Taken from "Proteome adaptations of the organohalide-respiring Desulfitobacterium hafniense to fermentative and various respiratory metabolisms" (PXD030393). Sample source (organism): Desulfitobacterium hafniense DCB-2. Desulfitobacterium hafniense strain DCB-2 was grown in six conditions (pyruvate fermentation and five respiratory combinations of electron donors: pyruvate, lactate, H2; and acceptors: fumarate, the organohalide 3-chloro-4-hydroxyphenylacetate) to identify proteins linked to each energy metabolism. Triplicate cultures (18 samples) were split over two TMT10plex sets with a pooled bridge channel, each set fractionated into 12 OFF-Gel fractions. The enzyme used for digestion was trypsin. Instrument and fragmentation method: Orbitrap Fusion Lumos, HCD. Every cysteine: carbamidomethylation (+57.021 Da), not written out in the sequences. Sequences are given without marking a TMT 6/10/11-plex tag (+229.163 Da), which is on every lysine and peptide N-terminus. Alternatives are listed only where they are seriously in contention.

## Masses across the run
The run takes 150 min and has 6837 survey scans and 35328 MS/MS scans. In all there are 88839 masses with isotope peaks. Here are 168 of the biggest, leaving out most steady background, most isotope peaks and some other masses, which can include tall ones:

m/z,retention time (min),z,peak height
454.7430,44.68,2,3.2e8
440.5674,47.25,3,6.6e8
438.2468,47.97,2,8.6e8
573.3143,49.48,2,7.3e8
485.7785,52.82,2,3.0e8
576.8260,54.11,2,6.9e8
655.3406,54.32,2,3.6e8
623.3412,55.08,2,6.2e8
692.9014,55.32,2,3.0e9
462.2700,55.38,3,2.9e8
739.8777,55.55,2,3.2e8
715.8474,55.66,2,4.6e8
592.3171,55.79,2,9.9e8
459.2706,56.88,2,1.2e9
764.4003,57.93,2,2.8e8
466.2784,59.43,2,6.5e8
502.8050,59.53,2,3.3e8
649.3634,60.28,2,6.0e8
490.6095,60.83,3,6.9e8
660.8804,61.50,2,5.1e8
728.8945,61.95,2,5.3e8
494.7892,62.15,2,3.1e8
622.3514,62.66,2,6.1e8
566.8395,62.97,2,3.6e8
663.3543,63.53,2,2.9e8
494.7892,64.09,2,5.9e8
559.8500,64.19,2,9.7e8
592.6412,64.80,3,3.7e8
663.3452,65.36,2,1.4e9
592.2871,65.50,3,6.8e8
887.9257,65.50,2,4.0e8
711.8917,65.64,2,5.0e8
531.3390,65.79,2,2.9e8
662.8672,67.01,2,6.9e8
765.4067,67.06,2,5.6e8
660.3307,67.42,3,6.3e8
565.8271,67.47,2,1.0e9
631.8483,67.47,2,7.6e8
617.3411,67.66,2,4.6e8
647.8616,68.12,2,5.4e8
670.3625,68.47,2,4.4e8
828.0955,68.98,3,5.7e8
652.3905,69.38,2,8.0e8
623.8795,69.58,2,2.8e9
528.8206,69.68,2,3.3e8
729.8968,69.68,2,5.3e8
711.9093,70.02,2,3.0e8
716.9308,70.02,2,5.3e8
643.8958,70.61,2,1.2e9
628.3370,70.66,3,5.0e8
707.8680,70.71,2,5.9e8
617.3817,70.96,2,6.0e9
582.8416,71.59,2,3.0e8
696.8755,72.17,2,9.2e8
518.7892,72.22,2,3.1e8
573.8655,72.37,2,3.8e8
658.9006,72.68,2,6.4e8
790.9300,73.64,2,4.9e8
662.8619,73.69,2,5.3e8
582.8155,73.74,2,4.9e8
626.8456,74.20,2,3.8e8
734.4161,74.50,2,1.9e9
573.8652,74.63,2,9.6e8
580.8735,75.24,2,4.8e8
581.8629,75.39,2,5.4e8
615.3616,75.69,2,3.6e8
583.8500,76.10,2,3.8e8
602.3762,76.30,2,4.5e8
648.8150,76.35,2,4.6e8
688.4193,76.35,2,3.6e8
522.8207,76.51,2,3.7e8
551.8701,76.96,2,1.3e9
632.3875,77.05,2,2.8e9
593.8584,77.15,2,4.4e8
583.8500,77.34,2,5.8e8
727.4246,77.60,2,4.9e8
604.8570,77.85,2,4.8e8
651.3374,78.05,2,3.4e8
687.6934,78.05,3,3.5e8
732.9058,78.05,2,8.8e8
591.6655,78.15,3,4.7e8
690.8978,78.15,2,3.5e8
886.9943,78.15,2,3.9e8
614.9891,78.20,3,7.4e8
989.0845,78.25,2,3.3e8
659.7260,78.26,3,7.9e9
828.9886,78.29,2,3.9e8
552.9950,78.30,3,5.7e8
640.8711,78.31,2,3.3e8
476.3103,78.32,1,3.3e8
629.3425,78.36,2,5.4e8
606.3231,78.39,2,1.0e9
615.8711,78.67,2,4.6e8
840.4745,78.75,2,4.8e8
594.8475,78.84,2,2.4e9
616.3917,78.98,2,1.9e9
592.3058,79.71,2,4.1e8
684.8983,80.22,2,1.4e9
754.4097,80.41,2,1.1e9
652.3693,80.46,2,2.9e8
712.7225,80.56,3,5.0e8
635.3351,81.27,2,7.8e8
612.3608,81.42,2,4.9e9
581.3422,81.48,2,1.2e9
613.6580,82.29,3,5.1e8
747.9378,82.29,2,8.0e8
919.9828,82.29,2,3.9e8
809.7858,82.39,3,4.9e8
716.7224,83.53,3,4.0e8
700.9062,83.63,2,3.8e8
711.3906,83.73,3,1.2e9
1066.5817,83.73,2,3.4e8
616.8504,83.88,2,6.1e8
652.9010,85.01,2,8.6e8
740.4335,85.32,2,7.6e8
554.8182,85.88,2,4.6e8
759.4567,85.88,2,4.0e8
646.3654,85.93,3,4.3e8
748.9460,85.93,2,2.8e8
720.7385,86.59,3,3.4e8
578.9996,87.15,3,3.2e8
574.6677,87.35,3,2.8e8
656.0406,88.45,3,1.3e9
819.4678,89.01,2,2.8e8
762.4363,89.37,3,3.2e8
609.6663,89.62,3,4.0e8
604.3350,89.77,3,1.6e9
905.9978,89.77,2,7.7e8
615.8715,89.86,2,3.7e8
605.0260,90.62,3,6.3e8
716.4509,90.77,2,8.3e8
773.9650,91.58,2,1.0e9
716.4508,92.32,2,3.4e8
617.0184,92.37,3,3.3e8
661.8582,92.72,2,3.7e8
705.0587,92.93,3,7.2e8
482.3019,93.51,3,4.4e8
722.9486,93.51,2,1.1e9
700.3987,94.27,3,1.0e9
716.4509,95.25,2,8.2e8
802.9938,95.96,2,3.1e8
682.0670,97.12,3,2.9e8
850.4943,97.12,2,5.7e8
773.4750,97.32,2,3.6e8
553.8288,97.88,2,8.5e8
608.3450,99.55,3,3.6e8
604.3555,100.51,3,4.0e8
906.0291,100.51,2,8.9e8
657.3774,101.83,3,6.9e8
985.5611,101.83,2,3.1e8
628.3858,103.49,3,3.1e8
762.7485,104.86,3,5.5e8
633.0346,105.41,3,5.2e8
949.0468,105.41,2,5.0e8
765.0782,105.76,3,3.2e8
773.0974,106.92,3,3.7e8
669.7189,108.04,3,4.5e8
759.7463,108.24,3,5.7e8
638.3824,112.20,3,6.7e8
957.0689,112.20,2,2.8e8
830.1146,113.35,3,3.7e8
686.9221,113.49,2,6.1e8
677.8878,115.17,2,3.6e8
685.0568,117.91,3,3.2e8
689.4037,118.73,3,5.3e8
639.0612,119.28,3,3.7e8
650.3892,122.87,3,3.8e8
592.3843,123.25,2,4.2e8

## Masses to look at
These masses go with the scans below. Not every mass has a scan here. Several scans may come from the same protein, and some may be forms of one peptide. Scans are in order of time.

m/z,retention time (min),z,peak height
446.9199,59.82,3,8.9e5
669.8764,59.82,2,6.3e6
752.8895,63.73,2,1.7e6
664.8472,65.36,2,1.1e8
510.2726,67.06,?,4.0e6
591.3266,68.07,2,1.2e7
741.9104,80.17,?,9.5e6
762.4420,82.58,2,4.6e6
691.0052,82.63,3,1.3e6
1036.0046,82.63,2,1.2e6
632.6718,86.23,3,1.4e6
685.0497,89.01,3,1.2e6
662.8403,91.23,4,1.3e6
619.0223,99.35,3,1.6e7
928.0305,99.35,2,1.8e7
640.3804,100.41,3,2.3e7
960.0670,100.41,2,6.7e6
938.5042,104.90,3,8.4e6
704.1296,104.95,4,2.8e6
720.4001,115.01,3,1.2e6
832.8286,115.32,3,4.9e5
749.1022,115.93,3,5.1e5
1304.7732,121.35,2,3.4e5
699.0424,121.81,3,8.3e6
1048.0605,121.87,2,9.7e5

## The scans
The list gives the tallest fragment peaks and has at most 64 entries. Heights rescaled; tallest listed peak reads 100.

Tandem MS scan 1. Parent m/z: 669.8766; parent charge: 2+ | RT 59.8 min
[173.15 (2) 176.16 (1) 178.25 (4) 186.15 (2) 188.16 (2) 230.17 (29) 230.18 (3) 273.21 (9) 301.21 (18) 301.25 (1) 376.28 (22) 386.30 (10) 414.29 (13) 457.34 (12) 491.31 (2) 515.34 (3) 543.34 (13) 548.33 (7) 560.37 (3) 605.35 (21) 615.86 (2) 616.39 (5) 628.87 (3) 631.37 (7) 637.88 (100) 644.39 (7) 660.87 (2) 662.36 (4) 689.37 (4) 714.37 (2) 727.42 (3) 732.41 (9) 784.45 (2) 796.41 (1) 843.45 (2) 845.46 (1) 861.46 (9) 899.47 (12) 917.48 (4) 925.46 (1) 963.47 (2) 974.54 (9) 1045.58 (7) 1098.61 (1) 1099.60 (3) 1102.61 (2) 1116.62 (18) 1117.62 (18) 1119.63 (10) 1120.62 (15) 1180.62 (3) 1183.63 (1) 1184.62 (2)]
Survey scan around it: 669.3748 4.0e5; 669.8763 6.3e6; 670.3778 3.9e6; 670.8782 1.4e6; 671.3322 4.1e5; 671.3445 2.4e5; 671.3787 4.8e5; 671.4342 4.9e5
Top hit: AIETM[Oxidation]GDK (99%)
Protein: Biotin carboxylase (Dhaf_3507, B8FQ64)
Annotation:
y1: 376.28
y2: 491.31
y3: 548.33
y5: 796.41
y6: 925.46
b1: 301.21
b2: 414.29
b3: 543.34
b4: 644.39
b7: 963.47
y4-CH4SO: 631.37
y5-CH4SO: 732.41
y6-CH4SO: 861.46
y7-CH4SO: 974.54
b5-CH4SO: 727.42
b6-CH4SO: 784.45
b7-CH4SO: 899.47
a1: 273.21
a2: 386.30
a3: 515.34
a4: 616.39
precursor-CH4SO++: 637.88
precursor-H2O++: 660.87
cleaved tag: 230.17

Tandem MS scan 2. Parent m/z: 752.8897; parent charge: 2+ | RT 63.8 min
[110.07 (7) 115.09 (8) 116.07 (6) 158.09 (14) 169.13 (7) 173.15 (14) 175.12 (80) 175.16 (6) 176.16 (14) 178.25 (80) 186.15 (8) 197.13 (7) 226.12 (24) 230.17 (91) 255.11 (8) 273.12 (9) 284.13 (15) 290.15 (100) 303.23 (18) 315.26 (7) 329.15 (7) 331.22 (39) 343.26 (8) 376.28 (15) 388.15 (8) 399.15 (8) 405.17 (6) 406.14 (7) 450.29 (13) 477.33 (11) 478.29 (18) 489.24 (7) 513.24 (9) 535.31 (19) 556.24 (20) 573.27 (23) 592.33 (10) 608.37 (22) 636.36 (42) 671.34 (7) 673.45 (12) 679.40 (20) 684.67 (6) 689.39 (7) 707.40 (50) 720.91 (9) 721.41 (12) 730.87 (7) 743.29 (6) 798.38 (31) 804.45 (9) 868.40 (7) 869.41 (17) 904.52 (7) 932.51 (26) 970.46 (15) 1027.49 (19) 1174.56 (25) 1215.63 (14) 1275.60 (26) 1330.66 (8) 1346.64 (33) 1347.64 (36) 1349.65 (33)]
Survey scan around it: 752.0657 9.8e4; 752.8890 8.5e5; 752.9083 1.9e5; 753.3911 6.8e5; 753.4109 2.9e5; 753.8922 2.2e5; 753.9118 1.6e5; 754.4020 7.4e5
Top hit: TFGTAPQPADDR (99%)
Protein: Uroporphyrinogen decarboxylase (URO-D) domain-containing protein (Dhaf_1836, B8FQI8)
Annotation:
y1: 175.12
y2: 290.15
y3: 405.17
y5: 573.27
y7: 798.38
y8: 869.41
y9: 970.46
y10: 1027.49
y11: 1174.56
b1: 331.22
b2: 478.29
b3: 535.31
b4: 636.36
b5: 707.40
b6: 804.45
b7: 932.51
b10: 1215.63
b11: 1330.66
y1-NH3: 158.09
y2-NH3: 273.12
y3-NH3: 388.15
y5-NH3: 556.24
b5-H2O: 689.39
a1: 303.23
a2: 450.29
a4: 608.37
a5: 679.40
a7: 904.52
PQ internal: 226.12
PAD internal: 284.13
PADD internal: 399.15
cleaved tag: 230.17

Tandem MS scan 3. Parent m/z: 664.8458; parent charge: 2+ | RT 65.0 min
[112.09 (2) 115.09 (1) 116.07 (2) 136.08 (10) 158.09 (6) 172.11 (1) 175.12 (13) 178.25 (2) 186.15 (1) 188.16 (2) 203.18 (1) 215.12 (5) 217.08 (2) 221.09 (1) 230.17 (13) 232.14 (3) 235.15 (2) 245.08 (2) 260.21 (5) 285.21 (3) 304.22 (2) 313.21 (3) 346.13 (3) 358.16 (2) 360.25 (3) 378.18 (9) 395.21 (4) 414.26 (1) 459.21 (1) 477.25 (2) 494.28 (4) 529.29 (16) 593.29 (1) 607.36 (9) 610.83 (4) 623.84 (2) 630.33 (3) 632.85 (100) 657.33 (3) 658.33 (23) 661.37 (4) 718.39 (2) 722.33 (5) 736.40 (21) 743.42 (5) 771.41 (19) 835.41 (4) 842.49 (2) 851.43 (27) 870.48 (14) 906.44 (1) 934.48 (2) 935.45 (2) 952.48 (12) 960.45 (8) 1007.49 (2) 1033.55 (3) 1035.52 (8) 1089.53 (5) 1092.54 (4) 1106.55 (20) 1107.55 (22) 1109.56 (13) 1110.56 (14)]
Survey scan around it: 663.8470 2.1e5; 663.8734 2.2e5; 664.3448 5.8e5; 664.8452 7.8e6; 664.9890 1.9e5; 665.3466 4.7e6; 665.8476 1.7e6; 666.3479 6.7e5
Top hit: M[Oxidation]TDEIVYGR (99%)
Protein: RNA methyltransferase, TrmH family, group 3 (Dhaf_0401, B8G1U5)
Annotation:
y1: 175.12
y2: 232.14
y3: 395.21
y4: 494.28
y5: 607.36
y6: 736.40
y7: 851.43
y8: 952.48
b3: 593.29
b4: 722.33
b5: 835.41
b6: 934.48
y1-NH3: 158.09
y2-NH3: 215.12
y3-NH3: 378.18
y4-NH3: 477.25
y6-H2O: 718.39
y8-NH3: 935.45
b2-CH4SO: 414.26
b3-CH4SO: 529.29
b4-CH4SO: 658.33
b5-CH4SO: 771.41
b6-CH4SO: 870.48
b7-CH4SO: 1033.55
precursor-CH4SO++: 632.85
TDE internal: 346.13
DEI internal: 358.16
TDEI internal: 459.21
R-NH3 immonium: 112.09
Y immonium: 136.08
cleaved tag: 230.17

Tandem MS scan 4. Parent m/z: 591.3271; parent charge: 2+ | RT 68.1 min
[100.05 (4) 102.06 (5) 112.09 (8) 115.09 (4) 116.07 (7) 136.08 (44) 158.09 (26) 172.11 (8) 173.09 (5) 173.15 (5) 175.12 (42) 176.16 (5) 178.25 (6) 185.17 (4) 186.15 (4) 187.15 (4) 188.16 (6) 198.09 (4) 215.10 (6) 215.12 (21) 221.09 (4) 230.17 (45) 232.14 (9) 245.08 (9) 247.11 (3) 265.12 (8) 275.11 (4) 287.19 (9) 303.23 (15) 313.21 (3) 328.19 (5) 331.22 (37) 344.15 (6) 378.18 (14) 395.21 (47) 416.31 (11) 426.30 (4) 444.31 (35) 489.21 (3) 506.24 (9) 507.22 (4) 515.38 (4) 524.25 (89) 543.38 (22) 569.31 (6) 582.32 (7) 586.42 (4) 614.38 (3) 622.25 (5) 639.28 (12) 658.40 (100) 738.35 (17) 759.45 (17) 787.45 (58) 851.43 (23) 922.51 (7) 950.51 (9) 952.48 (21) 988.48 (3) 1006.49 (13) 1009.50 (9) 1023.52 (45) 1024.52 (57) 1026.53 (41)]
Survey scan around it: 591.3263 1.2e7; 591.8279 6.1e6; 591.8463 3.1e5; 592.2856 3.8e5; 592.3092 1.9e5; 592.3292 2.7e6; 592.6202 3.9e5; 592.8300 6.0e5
Top hit: TDEIVYGR (40%)
Protein: RNA methyltransferase, TrmH family, group 3 (Dhaf_0401, B8G1U5), if the peptide is right
Annotation:
y1: 175.12
y2: 232.14
y3: 395.21
y7: 851.43
b1: 331.22
b5: 787.45
b6: 950.51
y1-NH3: 158.09
y2-NH3: 215.12
y3-NH3: 378.18
a1: 303.23
a5: 759.45
a6: 922.51
precursor-H2O++: 582.32
E immonium: 102.06
R-NH3 immonium: 112.09
Y immonium: 136.08
cleaved tag: 230.17

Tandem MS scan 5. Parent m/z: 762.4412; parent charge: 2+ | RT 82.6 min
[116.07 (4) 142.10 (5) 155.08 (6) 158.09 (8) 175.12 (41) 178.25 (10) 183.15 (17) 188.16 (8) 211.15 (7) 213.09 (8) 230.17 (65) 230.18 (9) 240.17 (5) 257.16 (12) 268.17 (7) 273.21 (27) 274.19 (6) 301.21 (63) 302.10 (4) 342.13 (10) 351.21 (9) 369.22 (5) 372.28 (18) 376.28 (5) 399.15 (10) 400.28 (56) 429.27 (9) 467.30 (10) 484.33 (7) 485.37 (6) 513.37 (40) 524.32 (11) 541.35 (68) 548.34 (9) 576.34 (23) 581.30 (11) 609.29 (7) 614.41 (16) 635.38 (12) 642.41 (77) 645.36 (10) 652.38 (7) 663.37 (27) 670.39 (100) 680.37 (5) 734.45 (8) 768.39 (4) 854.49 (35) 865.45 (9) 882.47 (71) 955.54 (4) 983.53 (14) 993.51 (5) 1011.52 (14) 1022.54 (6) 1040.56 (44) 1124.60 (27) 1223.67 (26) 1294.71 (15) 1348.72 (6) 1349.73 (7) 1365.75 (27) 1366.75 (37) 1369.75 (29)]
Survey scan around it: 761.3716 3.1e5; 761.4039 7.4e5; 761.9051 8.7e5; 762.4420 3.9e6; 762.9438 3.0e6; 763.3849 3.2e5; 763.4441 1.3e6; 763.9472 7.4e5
Top hit: AVLEPDEGPIVR (99%)
Protein: Hydrogenase large subunit domain protein (Dhaf_0996, B8FYG9)
Annotation:
y1: 175.12
y2: 274.19
y4: 484.33
y5: 541.35
y6: 670.39
y8: 882.47
y9: 1011.52
y10: 1124.60
y11: 1223.67
b1: 301.21
b2: 400.28
b3: 513.37
b4: 642.41
b6: 854.49
b7: 983.53
b8: 1040.56
y1-NH3: 158.09
y2-NH3: 257.16
y4-NH3: 467.30
y5-NH3: 524.32
y6-H2O: 652.38
y7-NH3: 768.39
y8-NH3: 865.45
y9-H2O: 993.51
b8-H2O: 1022.54
a1: 273.21
a2: 372.28
a3: 485.37
a4: 614.41
a7: 955.54
GP internal: 155.08
PI-CO internal: 183.15
PI internal: 211.15
PD internal: 213.09
GPI internal: 268.17
DEG internal: 302.10
EPD internal: 342.13
PDEG internal: 399.15
PDEGPI internal: 609.29
cleaved tag: 230.17

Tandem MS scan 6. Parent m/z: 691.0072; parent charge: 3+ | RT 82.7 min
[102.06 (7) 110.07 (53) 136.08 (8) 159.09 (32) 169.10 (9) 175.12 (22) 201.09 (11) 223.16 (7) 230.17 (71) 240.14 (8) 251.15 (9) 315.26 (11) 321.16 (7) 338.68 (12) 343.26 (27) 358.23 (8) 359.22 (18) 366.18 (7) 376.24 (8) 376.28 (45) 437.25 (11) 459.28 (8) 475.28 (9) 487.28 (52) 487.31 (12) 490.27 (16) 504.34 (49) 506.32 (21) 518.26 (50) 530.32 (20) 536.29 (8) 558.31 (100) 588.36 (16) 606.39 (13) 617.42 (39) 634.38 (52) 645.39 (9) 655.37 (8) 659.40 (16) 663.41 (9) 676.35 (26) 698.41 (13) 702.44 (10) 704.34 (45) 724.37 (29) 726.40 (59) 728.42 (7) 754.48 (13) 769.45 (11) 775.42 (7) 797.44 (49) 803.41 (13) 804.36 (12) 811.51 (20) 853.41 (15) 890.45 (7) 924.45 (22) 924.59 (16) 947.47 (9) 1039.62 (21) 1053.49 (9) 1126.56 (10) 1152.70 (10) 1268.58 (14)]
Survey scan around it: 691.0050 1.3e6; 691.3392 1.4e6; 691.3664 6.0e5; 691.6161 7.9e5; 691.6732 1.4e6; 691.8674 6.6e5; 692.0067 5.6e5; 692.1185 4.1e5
Top hit: AGCWVSGAEAEGTEVYR (90%)
Protein: RNA methyltransferase, TrmH family, group 3 (Dhaf_0401, B8G1U5)
Annotation:
y1: 175.12
y3: 437.25
y6: 724.37
y7: 853.41
y8: 924.45
y9: 1053.49
y12: 1268.58
b2: 358.23
b3: 518.26
b4: 704.34
b5: 803.41
b6: 890.45
b7: 947.47
y2-NH3: 321.16
a3: 490.27
a4: 676.35
a5: 775.42
E immonium: 102.06
Y immonium: 136.08
W immonium: 159.09
cleaved tag: 230.17

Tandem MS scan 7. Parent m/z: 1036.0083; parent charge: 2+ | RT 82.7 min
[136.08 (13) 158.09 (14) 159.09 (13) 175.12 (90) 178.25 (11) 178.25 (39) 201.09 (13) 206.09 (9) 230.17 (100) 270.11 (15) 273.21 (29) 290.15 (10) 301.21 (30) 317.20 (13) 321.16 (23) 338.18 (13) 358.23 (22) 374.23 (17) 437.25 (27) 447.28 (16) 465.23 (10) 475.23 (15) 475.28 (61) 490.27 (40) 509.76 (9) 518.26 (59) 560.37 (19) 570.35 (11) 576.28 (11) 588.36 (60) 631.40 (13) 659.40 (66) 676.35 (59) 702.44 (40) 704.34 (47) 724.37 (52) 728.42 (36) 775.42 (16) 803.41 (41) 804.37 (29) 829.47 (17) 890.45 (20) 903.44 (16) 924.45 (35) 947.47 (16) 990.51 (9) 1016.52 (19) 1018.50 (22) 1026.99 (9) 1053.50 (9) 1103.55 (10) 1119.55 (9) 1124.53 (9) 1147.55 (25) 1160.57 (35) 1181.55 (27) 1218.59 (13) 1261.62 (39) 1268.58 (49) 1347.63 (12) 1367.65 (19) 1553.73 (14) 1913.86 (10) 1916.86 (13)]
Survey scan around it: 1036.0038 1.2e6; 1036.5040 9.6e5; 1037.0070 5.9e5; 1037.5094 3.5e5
The same neutral mass as scan 6, at another charge and at about the same time. The peaks in common include that scan's b6, b7, y1, y3, y6, y8, y9 and y12.
Top hit: AGCWVSGAEAEGTEVYR (90%)
Protein: RNA methyltransferase, TrmH family, group 3 (Dhaf_0401, B8G1U5)
Annotation:
y1: 175.12
y2: 338.18
y3: 437.25
y6: 724.37
y8: 924.45
y9: 1053.50
y10: 1124.53
y11: 1181.55
y12: 1268.58
y13: 1367.65
y14: 1553.73
b1: 301.21
b2: 358.23
b3: 518.26
b4: 704.34
b5: 803.41
b6: 890.45
b7: 947.47
b8: 1018.50
b9: 1147.55
b10: 1218.59
b11: 1347.63
y1-NH3: 158.09
y2-NH3: 321.16
a1: 273.21
a3: 490.27
a4: 676.35
a5: 775.42
a8: 990.51
a9: 1119.55
precursor-H2O++: 1026.99
AE internal: 201.09
Y immonium: 136.08
W immonium: 159.09
cleaved tag: 230.17

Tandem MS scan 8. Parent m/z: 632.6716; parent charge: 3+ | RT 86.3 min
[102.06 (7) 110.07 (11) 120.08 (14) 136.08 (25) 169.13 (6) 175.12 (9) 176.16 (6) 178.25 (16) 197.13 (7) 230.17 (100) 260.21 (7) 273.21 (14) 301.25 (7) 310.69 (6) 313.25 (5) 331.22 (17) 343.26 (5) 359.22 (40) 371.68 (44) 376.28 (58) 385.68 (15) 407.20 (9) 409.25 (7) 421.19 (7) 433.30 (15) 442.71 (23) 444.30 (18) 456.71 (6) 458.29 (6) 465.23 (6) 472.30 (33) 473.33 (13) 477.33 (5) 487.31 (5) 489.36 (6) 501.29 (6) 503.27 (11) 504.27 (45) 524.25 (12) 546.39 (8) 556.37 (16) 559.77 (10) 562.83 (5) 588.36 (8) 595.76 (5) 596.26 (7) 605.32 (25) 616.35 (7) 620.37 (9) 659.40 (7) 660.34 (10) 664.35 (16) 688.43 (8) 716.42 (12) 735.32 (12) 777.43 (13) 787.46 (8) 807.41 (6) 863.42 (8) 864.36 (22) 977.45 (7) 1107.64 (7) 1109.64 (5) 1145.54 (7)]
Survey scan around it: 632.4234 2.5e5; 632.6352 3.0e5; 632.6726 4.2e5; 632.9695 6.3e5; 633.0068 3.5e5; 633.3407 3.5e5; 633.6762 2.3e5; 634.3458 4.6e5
Top hit: ETCDEIVSLPM[Oxidation]K (98%)
Protein: RNA methyltransferase, TrmH family, group 3 (Dhaf_0401, B8G1U5)
Annotation:
y1: 376.28
y3: 620.37
y3++: 310.69
b1: 359.22
b4: 735.32
b5: 864.36
b6: 977.45
y3-CH4SO: 556.37
y4-NH3: 716.42
b8-H2O: 1145.54
a1: 331.22
E immonium: 102.06
cleaved tag: 230.17

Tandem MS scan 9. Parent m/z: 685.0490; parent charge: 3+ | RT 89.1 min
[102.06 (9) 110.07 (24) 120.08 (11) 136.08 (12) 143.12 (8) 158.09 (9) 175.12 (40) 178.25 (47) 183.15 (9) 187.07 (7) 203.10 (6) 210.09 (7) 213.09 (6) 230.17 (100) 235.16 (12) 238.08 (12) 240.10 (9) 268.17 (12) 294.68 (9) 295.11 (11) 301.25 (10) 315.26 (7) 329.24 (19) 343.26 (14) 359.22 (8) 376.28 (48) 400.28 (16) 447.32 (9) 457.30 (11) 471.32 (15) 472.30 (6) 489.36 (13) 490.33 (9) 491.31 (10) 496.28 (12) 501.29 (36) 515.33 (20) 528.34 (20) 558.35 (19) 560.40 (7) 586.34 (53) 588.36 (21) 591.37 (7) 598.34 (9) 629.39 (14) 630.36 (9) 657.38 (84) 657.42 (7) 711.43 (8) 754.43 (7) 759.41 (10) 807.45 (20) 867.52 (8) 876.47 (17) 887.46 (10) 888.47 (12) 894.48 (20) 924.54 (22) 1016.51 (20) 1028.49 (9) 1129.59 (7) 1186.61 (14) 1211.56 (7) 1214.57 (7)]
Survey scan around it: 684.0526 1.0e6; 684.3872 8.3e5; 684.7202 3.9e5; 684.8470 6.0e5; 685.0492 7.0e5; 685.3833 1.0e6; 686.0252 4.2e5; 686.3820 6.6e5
Top hit: VAAGEPLGIEQEDVQIR (99%)
Protein: Biotin carboxylase (Dhaf_3507, B8FQ64)
Annotation:
y1: 175.12
y4: 515.33
y5: 630.36
y6: 759.41
y7: 887.46
y8: 1016.51
y9: 1129.59
y10: 1186.61
b1: 329.24
b2: 400.28
b3: 471.32
b4: 528.34
b5: 657.38
b6: 754.43
b7: 867.52
b8: 924.54
y1-NH3: 158.09
a1: 301.25
a5: 629.39
PLG internal: 268.17
E immonium: 102.06
cleaved tag: 230.17
y7 isotope: 888.47

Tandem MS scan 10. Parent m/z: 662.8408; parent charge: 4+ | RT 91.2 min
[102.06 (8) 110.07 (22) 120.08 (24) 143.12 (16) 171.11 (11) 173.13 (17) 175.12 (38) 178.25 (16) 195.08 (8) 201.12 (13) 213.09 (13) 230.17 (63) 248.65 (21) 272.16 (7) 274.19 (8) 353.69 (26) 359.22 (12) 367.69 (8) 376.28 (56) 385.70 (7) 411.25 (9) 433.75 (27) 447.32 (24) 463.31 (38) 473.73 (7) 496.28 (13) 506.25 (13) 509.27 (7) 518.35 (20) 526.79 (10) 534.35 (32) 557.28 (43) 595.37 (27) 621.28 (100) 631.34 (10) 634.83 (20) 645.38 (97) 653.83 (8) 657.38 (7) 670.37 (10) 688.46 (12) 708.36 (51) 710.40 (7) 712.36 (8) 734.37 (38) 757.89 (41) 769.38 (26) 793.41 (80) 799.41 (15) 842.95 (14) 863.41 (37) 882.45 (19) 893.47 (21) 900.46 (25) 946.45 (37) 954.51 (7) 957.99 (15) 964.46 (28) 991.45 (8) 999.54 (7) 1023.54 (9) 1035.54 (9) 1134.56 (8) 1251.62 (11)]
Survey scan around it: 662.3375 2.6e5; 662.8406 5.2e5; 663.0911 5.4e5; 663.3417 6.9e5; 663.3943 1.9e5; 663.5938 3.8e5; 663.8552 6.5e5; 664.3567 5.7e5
Top hit: EM[Oxidation]DIETVAVFSEADRDALHVR (99%)
Protein: Biotin carboxylase (Dhaf_3507, B8FQ64)
Annotation:
y1: 175.12
y2: 274.19
y3: 411.25
y5: 595.37
y6: 710.40
y7++: 433.75
y9++: 526.79
y11++: 634.83
y12++: 708.36
y13++: 757.89
y14++: 793.41
y15++: 842.95
y16++: 893.47
y17++: 957.99
b1: 359.22
b2: 506.25
b3: 621.28
b4: 734.37
b5: 863.41
b6: 964.46
b8: 1134.56
y9-NH3: 1035.54
y11-NH3: 1251.62
b3-CH4SO: 557.28
b4-CH4SO: 670.37
b5-CH4SO: 799.41
b6-CH4SO: 900.46
b6-H2O: 946.45
VA-CO internal: 143.12
VA internal: 171.11
TV-CO internal: 173.13
TV internal: 201.12
TVA internal: 272.16
E immonium: 102.06
H immonium: 110.07
F immonium: 120.08
cleaved tag: 230.17

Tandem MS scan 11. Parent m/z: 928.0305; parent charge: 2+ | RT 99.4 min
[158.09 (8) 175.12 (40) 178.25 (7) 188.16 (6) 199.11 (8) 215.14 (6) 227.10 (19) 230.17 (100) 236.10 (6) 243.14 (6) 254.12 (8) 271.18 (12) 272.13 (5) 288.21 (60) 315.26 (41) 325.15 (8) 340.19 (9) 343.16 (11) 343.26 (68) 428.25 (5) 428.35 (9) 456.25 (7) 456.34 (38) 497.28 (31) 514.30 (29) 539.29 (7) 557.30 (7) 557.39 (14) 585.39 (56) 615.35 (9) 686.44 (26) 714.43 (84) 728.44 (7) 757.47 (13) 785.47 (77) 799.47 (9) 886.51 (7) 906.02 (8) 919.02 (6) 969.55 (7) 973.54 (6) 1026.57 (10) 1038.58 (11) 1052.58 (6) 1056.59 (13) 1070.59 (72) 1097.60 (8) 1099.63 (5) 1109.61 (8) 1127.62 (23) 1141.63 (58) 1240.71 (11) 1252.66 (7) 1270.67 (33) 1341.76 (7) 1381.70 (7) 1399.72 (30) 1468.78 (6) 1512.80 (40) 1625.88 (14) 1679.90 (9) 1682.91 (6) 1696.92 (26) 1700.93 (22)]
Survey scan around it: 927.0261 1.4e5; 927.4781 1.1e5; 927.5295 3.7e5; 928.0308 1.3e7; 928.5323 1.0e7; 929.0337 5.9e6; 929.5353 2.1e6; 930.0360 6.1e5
Top hit: LLEEAPSSALTPELR (99%)
Protein: Biotin carboxylase (Dhaf_3507, B8FQ64)
Annotation:
y1: 175.12
y2: 288.21
y4: 514.30
y5: 615.35
y6: 728.44
y7: 799.47
y8: 886.51
y9: 973.54
y10: 1070.59
y11: 1141.63
y12: 1270.67
y13: 1399.72
y14: 1512.80
b1: 343.26
b2: 456.34
b3: 585.39
b4: 714.43
b5: 785.47
b7: 969.55
b8: 1056.59
b9: 1127.62
b10: 1240.71
b11: 1341.76
y1-NH3: 158.09
y2-NH3: 271.18
y4-NH3: 497.28
y10-H2O: 1052.58
y12-H2O: 1252.66
y13-H2O: 1381.70
b8-H2O: 1038.58
b9-H2O: 1109.61
a1: 315.26
a2: 428.35
a3: 557.39
a4: 686.44
a5: 757.47
a9: 1099.63
precursor-H2O++: 919.02
TP internal: 199.11
LT internal: 215.14
PE internal: 227.10
LE internal: 243.14
PSS-H2O internal: 254.12
PSS internal: 272.13
PEL internal: 340.19
APSS internal: 343.16
PSSAL internal: 456.25
PSSALT internal: 557.30
cleaved tag: 230.17

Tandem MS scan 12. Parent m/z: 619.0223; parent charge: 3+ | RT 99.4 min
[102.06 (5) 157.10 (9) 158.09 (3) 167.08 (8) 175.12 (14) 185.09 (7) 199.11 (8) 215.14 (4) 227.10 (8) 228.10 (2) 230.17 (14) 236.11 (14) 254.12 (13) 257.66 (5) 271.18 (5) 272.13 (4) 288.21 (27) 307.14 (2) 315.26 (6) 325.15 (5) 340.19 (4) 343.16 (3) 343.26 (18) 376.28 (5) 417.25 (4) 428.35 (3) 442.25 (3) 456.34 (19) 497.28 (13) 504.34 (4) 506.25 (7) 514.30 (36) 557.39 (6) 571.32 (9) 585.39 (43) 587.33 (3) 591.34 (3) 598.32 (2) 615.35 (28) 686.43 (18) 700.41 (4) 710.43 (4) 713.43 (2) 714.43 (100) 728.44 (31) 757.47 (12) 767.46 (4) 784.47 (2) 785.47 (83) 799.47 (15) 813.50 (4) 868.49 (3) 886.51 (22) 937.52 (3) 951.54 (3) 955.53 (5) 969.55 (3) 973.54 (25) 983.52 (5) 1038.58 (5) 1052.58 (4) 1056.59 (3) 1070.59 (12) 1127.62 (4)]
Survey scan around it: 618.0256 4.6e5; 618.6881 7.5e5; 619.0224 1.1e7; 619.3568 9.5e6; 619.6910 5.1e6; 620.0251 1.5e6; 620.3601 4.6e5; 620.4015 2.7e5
Same neutral mass as scan 11, in a different charge state and at about the same time. Recurring here: that scan's y2, y4, y5, y6, y7, y8, y9 and y10.
Top hit: LLEEAPSSALTPELR (99%)
Protein: Biotin carboxylase (Dhaf_3507, B8FQ64)
Annotation:
y1: 175.12
y2: 288.21
y3: 417.25
y4: 514.30
y4++: 257.66
y5: 615.35
y6: 728.44
y7: 799.47
y8: 886.51
y9: 973.54
y10: 1070.59
y11++: 571.32
b1: 343.26
b2: 456.34
b3: 585.39
b4: 714.43
b5: 785.47
b7: 969.55
b8: 1056.59
b9: 1127.62
y1-NH3: 158.09
y2-NH3: 271.18
y4-NH3: 497.28
y5-NH3: 598.32
y6-H2O: 710.43
y8-H2O: 868.49
y9-H2O: 955.53
y10-H2O: 1052.58
b5-H2O: 767.46
b7-H2O: 951.54
b8-H2O: 1038.58
a1: 315.26
a2: 428.35
a3: 557.39
a4: 686.43
a5: 757.47
PS-CO internal: 157.10
PS-H2O internal: 167.08
PS internal: 185.09
TP internal: 199.11
LT internal: 215.14
PE internal: 227.10
PSS-H2O internal: 254.12
PSS internal: 272.13
PEL internal: 340.19
APSS internal: 343.16
E immonium: 102.06
cleaved tag: 230.17

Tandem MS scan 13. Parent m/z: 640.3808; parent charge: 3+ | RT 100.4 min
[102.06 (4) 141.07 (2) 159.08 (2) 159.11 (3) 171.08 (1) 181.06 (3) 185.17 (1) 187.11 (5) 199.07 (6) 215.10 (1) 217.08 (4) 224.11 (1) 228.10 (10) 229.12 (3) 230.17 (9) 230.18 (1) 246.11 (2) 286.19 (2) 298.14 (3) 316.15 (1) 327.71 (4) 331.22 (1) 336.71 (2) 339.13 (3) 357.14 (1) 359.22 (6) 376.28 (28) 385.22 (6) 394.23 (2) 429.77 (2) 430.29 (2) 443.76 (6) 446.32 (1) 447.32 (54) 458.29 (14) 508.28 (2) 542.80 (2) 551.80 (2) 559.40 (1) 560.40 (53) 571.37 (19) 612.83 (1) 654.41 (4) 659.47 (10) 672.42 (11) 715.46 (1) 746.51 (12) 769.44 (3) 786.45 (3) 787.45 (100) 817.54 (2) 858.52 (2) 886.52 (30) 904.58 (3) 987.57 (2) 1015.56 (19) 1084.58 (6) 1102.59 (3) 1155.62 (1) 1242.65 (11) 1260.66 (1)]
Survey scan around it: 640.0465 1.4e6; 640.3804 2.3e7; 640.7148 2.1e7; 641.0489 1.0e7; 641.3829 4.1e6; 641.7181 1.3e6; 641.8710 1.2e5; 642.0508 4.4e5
Top hit: EVLTDVESASVLAK (99%)
Protein: Biotin carboxylase (Dhaf_3507, B8FQ64)
Annotation:
y1: 376.28
y2: 447.32
y3: 560.40
y4: 659.47
y5: 746.51
y6: 817.54
y7: 904.58
b1: 359.22
b2: 458.29
b3: 571.37
b4: 672.42
b5: 787.45
b6: 886.52
b7: 1015.56
b8: 1102.59
b10: 1260.66
b4-H2O: 654.41
b5-H2O: 769.44
b8-H2O: 1084.58
b9-H2O: 1155.62
b10-H2O: 1242.65
a1: 331.22
a2: 430.29
a6: 858.52
a7: 987.57
SA-H2O internal: 141.07
SA internal: 159.08
SV-CO internal: 159.11
SV internal: 187.11
TD-H2O internal: 199.07
DV internal: 215.10
TD internal: 217.08
SAS-H2O internal: 228.10
VE internal: 229.12
SAS internal: 246.11
TDV-H2O internal: 298.14
TDV internal: 316.15
E immonium: 102.06
cleaved tag: 230.17

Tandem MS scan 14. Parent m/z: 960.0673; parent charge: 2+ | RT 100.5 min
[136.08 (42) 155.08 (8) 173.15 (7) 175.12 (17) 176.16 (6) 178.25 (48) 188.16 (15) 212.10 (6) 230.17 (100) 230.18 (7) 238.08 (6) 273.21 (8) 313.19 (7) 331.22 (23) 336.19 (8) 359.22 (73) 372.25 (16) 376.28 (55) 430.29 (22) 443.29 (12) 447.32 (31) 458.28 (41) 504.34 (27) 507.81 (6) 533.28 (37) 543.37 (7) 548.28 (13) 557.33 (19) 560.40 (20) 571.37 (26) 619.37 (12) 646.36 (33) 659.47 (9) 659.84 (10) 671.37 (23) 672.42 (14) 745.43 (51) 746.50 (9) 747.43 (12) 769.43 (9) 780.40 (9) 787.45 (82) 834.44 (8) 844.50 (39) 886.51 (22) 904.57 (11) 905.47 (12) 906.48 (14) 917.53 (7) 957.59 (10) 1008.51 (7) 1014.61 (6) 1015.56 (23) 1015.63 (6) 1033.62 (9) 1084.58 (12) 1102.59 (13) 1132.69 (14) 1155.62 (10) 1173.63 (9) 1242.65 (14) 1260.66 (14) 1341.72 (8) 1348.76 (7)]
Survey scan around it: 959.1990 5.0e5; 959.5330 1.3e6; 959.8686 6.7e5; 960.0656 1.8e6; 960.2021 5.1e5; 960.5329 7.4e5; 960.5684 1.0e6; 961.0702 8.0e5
The same neutral mass as scan 13, at another charge and at about the same time. The peaks in common include scan 13's b8, b10, y1, y2, y3, y4, y5 and y7.
Top hit: EVLTDVESASVLAK (99%)
Protein: Biotin carboxylase (Dhaf_3507, B8FQ64)
Annotation:
y1: 376.28
y2: 447.32
y3: 560.40
y4: 659.47
y5: 746.50
y7: 904.57
y8: 1033.62
y9: 1132.69
y11: 1348.76
b1: 359.22
b2: 458.28
b3: 571.37
b4: 672.42
b5: 787.45
b6: 886.51
b7: 1015.56
b8: 1102.59
b9: 1173.63
b10: 1260.66
b5-H2O: 769.43
b8-H2O: 1084.58
b9-H2O: 1155.62
b10-H2O: 1242.65
b11-H2O: 1341.72
a1: 331.22
a2: 430.29
a3: 543.37
cleaved tag: 230.17

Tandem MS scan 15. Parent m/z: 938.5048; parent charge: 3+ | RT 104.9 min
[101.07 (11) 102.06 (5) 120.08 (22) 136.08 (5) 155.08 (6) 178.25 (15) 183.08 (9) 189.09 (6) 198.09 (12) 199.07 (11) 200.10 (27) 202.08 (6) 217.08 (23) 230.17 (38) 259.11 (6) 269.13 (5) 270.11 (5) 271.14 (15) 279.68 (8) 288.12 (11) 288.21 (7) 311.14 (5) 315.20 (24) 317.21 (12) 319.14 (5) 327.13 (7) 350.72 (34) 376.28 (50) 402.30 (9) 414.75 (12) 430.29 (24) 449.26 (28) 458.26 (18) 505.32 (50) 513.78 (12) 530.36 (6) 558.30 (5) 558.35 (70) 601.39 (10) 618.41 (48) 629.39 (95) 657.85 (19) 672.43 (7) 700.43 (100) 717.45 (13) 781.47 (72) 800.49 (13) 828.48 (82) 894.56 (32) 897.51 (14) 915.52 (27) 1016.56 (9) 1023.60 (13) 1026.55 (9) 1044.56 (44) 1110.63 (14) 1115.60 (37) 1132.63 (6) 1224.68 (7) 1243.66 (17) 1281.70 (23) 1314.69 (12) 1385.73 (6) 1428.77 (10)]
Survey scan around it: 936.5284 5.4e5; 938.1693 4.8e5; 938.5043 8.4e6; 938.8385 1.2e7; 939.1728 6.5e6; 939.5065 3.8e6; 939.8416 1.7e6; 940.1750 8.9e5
Top hit: SIQAAQSEAQAAFGNSEIYLEK (99%)
Protein: Biotin carboxylase (Dhaf_3507, B8FQ64)
Annotation:
y1: 376.28
y2: 505.32
y3: 618.41
y4: 781.47
y5: 894.56
y6: 1023.60
y7: 1110.63
y8: 1224.68
y9: 1281.70
y10: 1428.77
b1: 317.21
b2: 430.29
b3: 558.35
b4: 629.39
b5: 700.43
b6: 828.48
b7: 915.52
b8: 1044.56
b9: 1115.60
b10: 1243.66
b11: 1314.69
b12: 1385.73
b7-H2O: 897.51
b8-H2O: 1026.55
a2: 402.30
a3: 530.36
a4: 601.39
a5: 672.43
a6: 800.49
a8: 1016.56
SE-CO internal: 189.09
SE-H2O internal: 199.07
QA internal: 200.10
NS internal: 202.08
SE internal: 217.08
GNS internal: 259.11
SEA-H2O internal: 270.11
QAA internal: 271.14
SEA internal: 288.12
FGN internal: 319.14
Q immonium: 101.07
E immonium: 102.06
F immonium: 120.08
Y immonium: 136.08
cleaved tag: 230.17

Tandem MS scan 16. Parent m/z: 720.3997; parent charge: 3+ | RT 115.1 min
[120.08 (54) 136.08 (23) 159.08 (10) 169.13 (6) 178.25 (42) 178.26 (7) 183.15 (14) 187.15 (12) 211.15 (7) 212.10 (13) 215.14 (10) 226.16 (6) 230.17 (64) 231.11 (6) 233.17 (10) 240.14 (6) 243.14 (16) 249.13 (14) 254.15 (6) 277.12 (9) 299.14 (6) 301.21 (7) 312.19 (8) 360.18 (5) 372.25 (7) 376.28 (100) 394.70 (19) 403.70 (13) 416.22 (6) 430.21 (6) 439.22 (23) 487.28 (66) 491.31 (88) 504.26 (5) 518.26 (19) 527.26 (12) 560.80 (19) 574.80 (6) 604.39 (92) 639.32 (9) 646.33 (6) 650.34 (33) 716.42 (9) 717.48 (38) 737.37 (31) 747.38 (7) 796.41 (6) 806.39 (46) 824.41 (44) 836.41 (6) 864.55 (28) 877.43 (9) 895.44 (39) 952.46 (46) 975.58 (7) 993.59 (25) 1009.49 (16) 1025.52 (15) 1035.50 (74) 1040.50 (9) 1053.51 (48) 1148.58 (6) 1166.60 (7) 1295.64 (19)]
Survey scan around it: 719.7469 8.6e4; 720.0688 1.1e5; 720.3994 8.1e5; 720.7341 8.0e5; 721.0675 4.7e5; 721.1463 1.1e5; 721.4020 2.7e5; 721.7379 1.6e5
Top hit: AADYSSAGTIEFLLDK (99%)
Protein: Biotin carboxylase (Dhaf_3507, B8FQ64)
Annotation:
y1: 376.28
y2: 491.31
y3: 604.39
y4: 717.48
y5: 864.55
y6: 993.59
b1: 301.21
b2: 372.25
b3: 487.28
b4: 650.34
b5: 737.37
b6: 824.41
b7: 895.44
b8: 952.46
b9: 1053.51
b10: 1166.60
b11: 1295.64
y6-H2O: 975.58
b6-H2O: 806.39
b7-H2O: 877.43
b9-H2O: 1035.50
b10-H2O: 1148.58
a6: 796.41
a9: 1025.52
SA internal: 159.08
TI-CO internal: 187.15
TI internal: 215.14
IE internal: 243.14
EF-CO internal: 249.13
EF internal: 277.12
F immonium: 120.08
Y immonium: 136.08
cleaved tag: 230.17

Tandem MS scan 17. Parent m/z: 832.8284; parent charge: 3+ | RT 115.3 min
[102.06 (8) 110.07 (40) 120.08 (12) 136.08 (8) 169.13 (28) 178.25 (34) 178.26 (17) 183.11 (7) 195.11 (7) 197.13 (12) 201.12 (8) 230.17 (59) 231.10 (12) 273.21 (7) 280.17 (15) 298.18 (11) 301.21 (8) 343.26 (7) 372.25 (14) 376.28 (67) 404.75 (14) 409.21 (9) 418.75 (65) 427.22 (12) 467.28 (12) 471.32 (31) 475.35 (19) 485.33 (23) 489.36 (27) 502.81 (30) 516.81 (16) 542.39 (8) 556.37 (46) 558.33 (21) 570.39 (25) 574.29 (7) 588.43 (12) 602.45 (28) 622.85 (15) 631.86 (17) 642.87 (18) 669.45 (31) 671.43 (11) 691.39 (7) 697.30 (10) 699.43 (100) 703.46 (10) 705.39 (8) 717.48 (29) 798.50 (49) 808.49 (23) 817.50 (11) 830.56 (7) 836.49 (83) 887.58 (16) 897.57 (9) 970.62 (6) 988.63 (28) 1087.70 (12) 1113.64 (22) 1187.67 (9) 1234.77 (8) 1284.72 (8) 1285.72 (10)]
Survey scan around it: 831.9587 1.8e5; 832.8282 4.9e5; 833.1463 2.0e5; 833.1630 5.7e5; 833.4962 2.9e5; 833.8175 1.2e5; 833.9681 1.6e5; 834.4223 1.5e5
Top hit: IQVEHPVTEFVTGIDLLK (99%)
Protein: Biotin carboxylase (Dhaf_3507, B8FQ64)
Annotation:
y1: 376.28
y2: 489.36
y3: 602.45
y4: 717.48
y5: 830.56
y6: 887.58
y7: 988.63
y8: 1087.70
y9: 1234.77
b1: 343.26
b2: 471.32
b3: 570.39
b4: 699.43
b5: 836.49
b5++: 418.75
b6++: 467.28
b7++: 516.81
b9++: 631.86
b10++: 705.39
y7-H2O: 970.62
b8-H2O++: 558.33
b9-H2O++: 622.85
a3: 542.39
a4: 671.43
a5: 808.49
PV-CO internal: 169.13
VT-H2O internal: 183.11
PV internal: 197.13
VT internal: 201.12
TE internal: 231.10
PVT-H2O internal: 280.17
PVT internal: 298.18
PVTE internal: 427.22
PVTEF internal: 574.29
E immonium: 102.06
H immonium: 110.07
F immonium: 120.08
cleaved tag: 230.17

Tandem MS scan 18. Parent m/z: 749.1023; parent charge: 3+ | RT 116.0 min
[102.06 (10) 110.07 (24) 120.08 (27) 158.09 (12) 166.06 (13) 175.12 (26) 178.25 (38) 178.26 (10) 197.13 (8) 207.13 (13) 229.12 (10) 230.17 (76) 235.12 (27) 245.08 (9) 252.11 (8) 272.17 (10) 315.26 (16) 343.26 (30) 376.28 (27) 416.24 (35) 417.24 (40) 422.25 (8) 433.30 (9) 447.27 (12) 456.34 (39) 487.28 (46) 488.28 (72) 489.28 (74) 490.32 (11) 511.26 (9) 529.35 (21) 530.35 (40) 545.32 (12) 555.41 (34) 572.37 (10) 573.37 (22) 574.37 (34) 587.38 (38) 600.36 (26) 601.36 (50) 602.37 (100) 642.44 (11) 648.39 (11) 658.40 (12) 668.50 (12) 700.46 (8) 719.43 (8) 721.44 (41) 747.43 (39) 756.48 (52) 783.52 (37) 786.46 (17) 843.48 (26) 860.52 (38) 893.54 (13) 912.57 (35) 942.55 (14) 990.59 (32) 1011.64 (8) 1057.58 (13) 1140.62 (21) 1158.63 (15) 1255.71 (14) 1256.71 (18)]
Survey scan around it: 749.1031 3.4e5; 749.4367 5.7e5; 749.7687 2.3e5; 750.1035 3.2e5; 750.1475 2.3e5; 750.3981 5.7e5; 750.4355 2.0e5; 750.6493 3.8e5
Top hit: ILVLDEVEDPHNLGALIR (99%)
Protein: RNA methyltransferase, TrmH family, group 3 (Dhaf_0401, B8G1U5)
Annotation:
y1: 175.12
y5: 529.35
y6: 642.44
y7: 756.48
y8: 893.54
y8++: 447.27
y9: 990.59
b1: 343.26
b2: 456.34
b3: 555.41
b4: 668.50
b5: 783.52
b6: 912.57
b7: 1011.64
b9: 1255.71
y1-NH3: 158.09
a1: 315.26
E immonium: 102.06
H immonium: 110.07
cleaved tag: 230.17
b9 isotope: 1256.71

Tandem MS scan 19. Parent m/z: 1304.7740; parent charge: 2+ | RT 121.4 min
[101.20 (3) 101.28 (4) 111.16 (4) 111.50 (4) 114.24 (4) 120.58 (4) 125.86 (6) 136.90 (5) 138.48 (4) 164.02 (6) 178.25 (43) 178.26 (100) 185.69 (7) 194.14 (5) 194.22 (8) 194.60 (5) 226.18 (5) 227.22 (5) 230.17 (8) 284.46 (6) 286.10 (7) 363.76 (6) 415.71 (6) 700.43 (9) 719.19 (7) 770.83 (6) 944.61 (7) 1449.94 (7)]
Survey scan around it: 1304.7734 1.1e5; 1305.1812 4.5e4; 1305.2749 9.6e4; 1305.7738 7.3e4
Top hit: unassigned

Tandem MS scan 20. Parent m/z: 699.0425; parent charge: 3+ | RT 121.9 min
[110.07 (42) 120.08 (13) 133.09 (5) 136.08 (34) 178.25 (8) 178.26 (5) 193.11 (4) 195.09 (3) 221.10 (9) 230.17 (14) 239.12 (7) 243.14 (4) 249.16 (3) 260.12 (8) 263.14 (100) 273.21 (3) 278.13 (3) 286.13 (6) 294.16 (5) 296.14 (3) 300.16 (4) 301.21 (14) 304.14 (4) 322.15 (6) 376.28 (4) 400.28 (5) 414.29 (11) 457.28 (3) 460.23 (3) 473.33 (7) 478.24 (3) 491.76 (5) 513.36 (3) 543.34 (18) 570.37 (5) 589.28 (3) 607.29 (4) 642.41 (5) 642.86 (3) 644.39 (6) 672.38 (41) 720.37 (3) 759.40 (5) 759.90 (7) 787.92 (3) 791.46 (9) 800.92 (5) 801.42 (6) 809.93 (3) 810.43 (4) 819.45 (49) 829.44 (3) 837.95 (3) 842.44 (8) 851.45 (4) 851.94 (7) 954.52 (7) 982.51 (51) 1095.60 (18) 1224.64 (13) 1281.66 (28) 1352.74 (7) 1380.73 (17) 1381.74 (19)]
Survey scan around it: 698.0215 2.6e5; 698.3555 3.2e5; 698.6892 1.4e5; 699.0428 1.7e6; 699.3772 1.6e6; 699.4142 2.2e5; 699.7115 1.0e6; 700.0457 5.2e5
Top hit: ALEEFYIEGVHTTIPF (99%)
Protein: Biotin carboxylase (Dhaf_3507, B8FQ64)
Annotation:
y2: 263.14
b1: 301.21
b2: 414.29
b3: 543.34
b4: 672.38
b5: 819.45
b6: 982.51
b7: 1095.60
b8: 1224.64
b9: 1281.66
b10: 1380.73
b11++: 759.40
b12++: 809.93
y9-H2O++: 491.76
b12-H2O++: 800.92
b13-H2O++: 851.45
a1: 273.21
a4: 644.39
a5: 791.46
a6: 954.52
a10: 1352.74
HT-H2O internal: 221.10
HT internal: 239.12
LE internal: 243.14
GVH internal: 294.16
IEG internal: 300.16
H immonium: 110.07
F immonium: 120.08
Y immonium: 136.08
cleaved tag: 230.17
b11++ isotope: 759.90
b12-H2O++ isotope: 801.42
b12++ isotope: 810.43
b13-H2O++ isotope: 851.94
b10 isotope: 1381.74

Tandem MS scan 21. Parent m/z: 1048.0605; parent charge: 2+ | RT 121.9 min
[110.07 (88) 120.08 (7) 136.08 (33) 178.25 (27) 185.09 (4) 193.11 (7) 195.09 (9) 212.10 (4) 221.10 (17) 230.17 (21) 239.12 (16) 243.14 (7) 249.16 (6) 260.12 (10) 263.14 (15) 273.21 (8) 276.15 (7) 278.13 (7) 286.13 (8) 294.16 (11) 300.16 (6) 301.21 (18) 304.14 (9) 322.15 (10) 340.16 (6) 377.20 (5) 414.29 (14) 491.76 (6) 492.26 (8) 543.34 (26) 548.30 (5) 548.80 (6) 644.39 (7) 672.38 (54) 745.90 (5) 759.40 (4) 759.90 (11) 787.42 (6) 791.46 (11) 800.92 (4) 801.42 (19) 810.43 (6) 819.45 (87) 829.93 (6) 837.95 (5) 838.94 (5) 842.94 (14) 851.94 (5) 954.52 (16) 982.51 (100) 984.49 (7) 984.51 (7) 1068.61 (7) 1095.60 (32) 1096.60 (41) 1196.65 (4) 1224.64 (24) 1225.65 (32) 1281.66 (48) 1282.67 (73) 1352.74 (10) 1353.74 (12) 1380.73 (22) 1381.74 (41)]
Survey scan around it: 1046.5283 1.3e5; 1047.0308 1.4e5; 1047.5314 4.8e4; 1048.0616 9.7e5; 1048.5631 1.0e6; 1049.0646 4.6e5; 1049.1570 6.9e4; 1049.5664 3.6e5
The same neutral mass as scan 20, in a different charge state and at about the same time. Recurring here: that scan's b5, b6, b7, b8, b9, b10, b11++ and y2.
Top hit: ALEEFYIEGVHTTIPF (99%)
Protein: Biotin carboxylase (Dhaf_3507, B8FQ64)
Annotation:
y2: 263.14
b1: 301.21
b2: 414.29
b3: 543.34
b4: 672.38
b5: 819.45
b6: 982.51
b7: 1095.60
b8: 1224.64
b9: 1281.66
b10: 1380.73
b11++: 759.40
y9-H2O++: 491.76
y10-H2O++: 548.30
b12-H2O++: 800.92
a1: 273.21
a4: 644.39
a5: 791.46
a6: 954.52
a8: 1196.65
a10: 1352.74
HT-H2O internal: 221.10
HT internal: 239.12
LE internal: 243.14
GVH internal: 294.16
IEG internal: 300.16
HTT-H2O internal: 322.15
HTT internal: 340.16
H immonium: 110.07
F immonium: 120.08
Y immonium: 136.08
cleaved tag: 230.17
y9-H2O++ isotope: 492.26
y10-H2O++ isotope: 548.80
b7 isotope: 1096.60
b8 isotope: 1225.65
b9 isotope: 1282.67
a10 isotope: 1353.74

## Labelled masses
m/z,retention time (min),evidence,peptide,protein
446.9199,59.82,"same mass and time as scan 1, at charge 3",AIETM[Oxidation]GDK,Biotin carboxylase (B8FQ64)
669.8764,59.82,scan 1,AIETM[Oxidation]GDK,Biotin carboxylase (B8FQ64)
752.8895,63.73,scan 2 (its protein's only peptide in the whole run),TFGTAPQPADDR,Uroporphyrinogen decarboxylase (URO-D) domain-containing protein (B8FQI8) (rests on one peptide)
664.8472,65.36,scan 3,M[Oxidation]TDEIVYGR,"RNA methyltransferase, TrmH family, group 3 (B8G1U5)"
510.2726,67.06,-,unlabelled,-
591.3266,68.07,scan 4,TDEIVYGR (only a guess),"RNA methyltransferase, TrmH family, group 3 (B8G1U5), if the peptide is right"
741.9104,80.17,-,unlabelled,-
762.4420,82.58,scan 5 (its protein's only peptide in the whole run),AVLEPDEGPIVR,Hydrogenase large subunit domain protein (B8FYG9) (rests on one peptide)
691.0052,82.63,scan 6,AGCWVSGAEAEGTEVYR,"RNA methyltransferase, TrmH family, group 3 (B8G1U5)"
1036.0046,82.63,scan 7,AGCWVSGAEAEGTEVYR,"RNA methyltransferase, TrmH family, group 3 (B8G1U5)"
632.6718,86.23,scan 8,ETCDEIVSLPM[Oxidation]K,"RNA methyltransferase, TrmH family, group 3 (B8G1U5)"
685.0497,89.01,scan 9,VAAGEPLGIEQEDVQIR,Biotin carboxylase (B8FQ64)
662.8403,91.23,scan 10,EM[Oxidation]DIETVAVFSEADRDALHVR,Biotin carboxylase (B8FQ64)
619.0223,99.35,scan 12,LLEEAPSSALTPELR,Biotin carboxylase (B8FQ64)
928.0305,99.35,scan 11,LLEEAPSSALTPELR,Biotin carboxylase (B8FQ64)
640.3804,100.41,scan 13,EVLTDVESASVLAK,Biotin carboxylase (B8FQ64)
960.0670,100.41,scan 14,EVLTDVESASVLAK,Biotin carboxylase (B8FQ64)
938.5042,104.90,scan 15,SIQAAQSEAQAAFGNSEIYLEK,Biotin carboxylase (B8FQ64)
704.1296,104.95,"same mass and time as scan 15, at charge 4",SIQAAQSEAQAAFGNSEIYLEK,Biotin carboxylase (B8FQ64)
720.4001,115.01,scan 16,AADYSSAGTIEFLLDK,Biotin carboxylase (B8FQ64)
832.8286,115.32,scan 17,IQVEHPVTEFVTGIDLLK,Biotin carboxylase (B8FQ64)
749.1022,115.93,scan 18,ILVLDEVEDPHNLGALIR,"RNA methyltransferase, TrmH family, group 3 (B8G1U5)"
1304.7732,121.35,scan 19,unlabelled,-
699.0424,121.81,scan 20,ALEEFYIEGVHTTIPF,Biotin carboxylase (B8FQ64)
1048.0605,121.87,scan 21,ALEEFYIEGVHTTIPF,Biotin carboxylase (B8FQ64)

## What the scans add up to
- Scans 1, 9, 10, 11, 12, 13, 14, 15, 16, 17, 20 and 21: 9 peptides of Biotin carboxylase (Dhaf_3507, B8FQ64). These scans cover residues 23-43, 109-116, 136-149, 180-201, 238-252, 265-280, 293-310, 315-331 and 406-421 of its 448 residues.
- Scans 3, 6, 7, 8 and 18: 4 peptides of RNA methyltransferase, TrmH family, group 3 (Dhaf_0401, B8G1U5). These scans cover residues 1-9, 98-115, 168-184 and 208-219 of its 246 residues. Scan 4 may belong here too.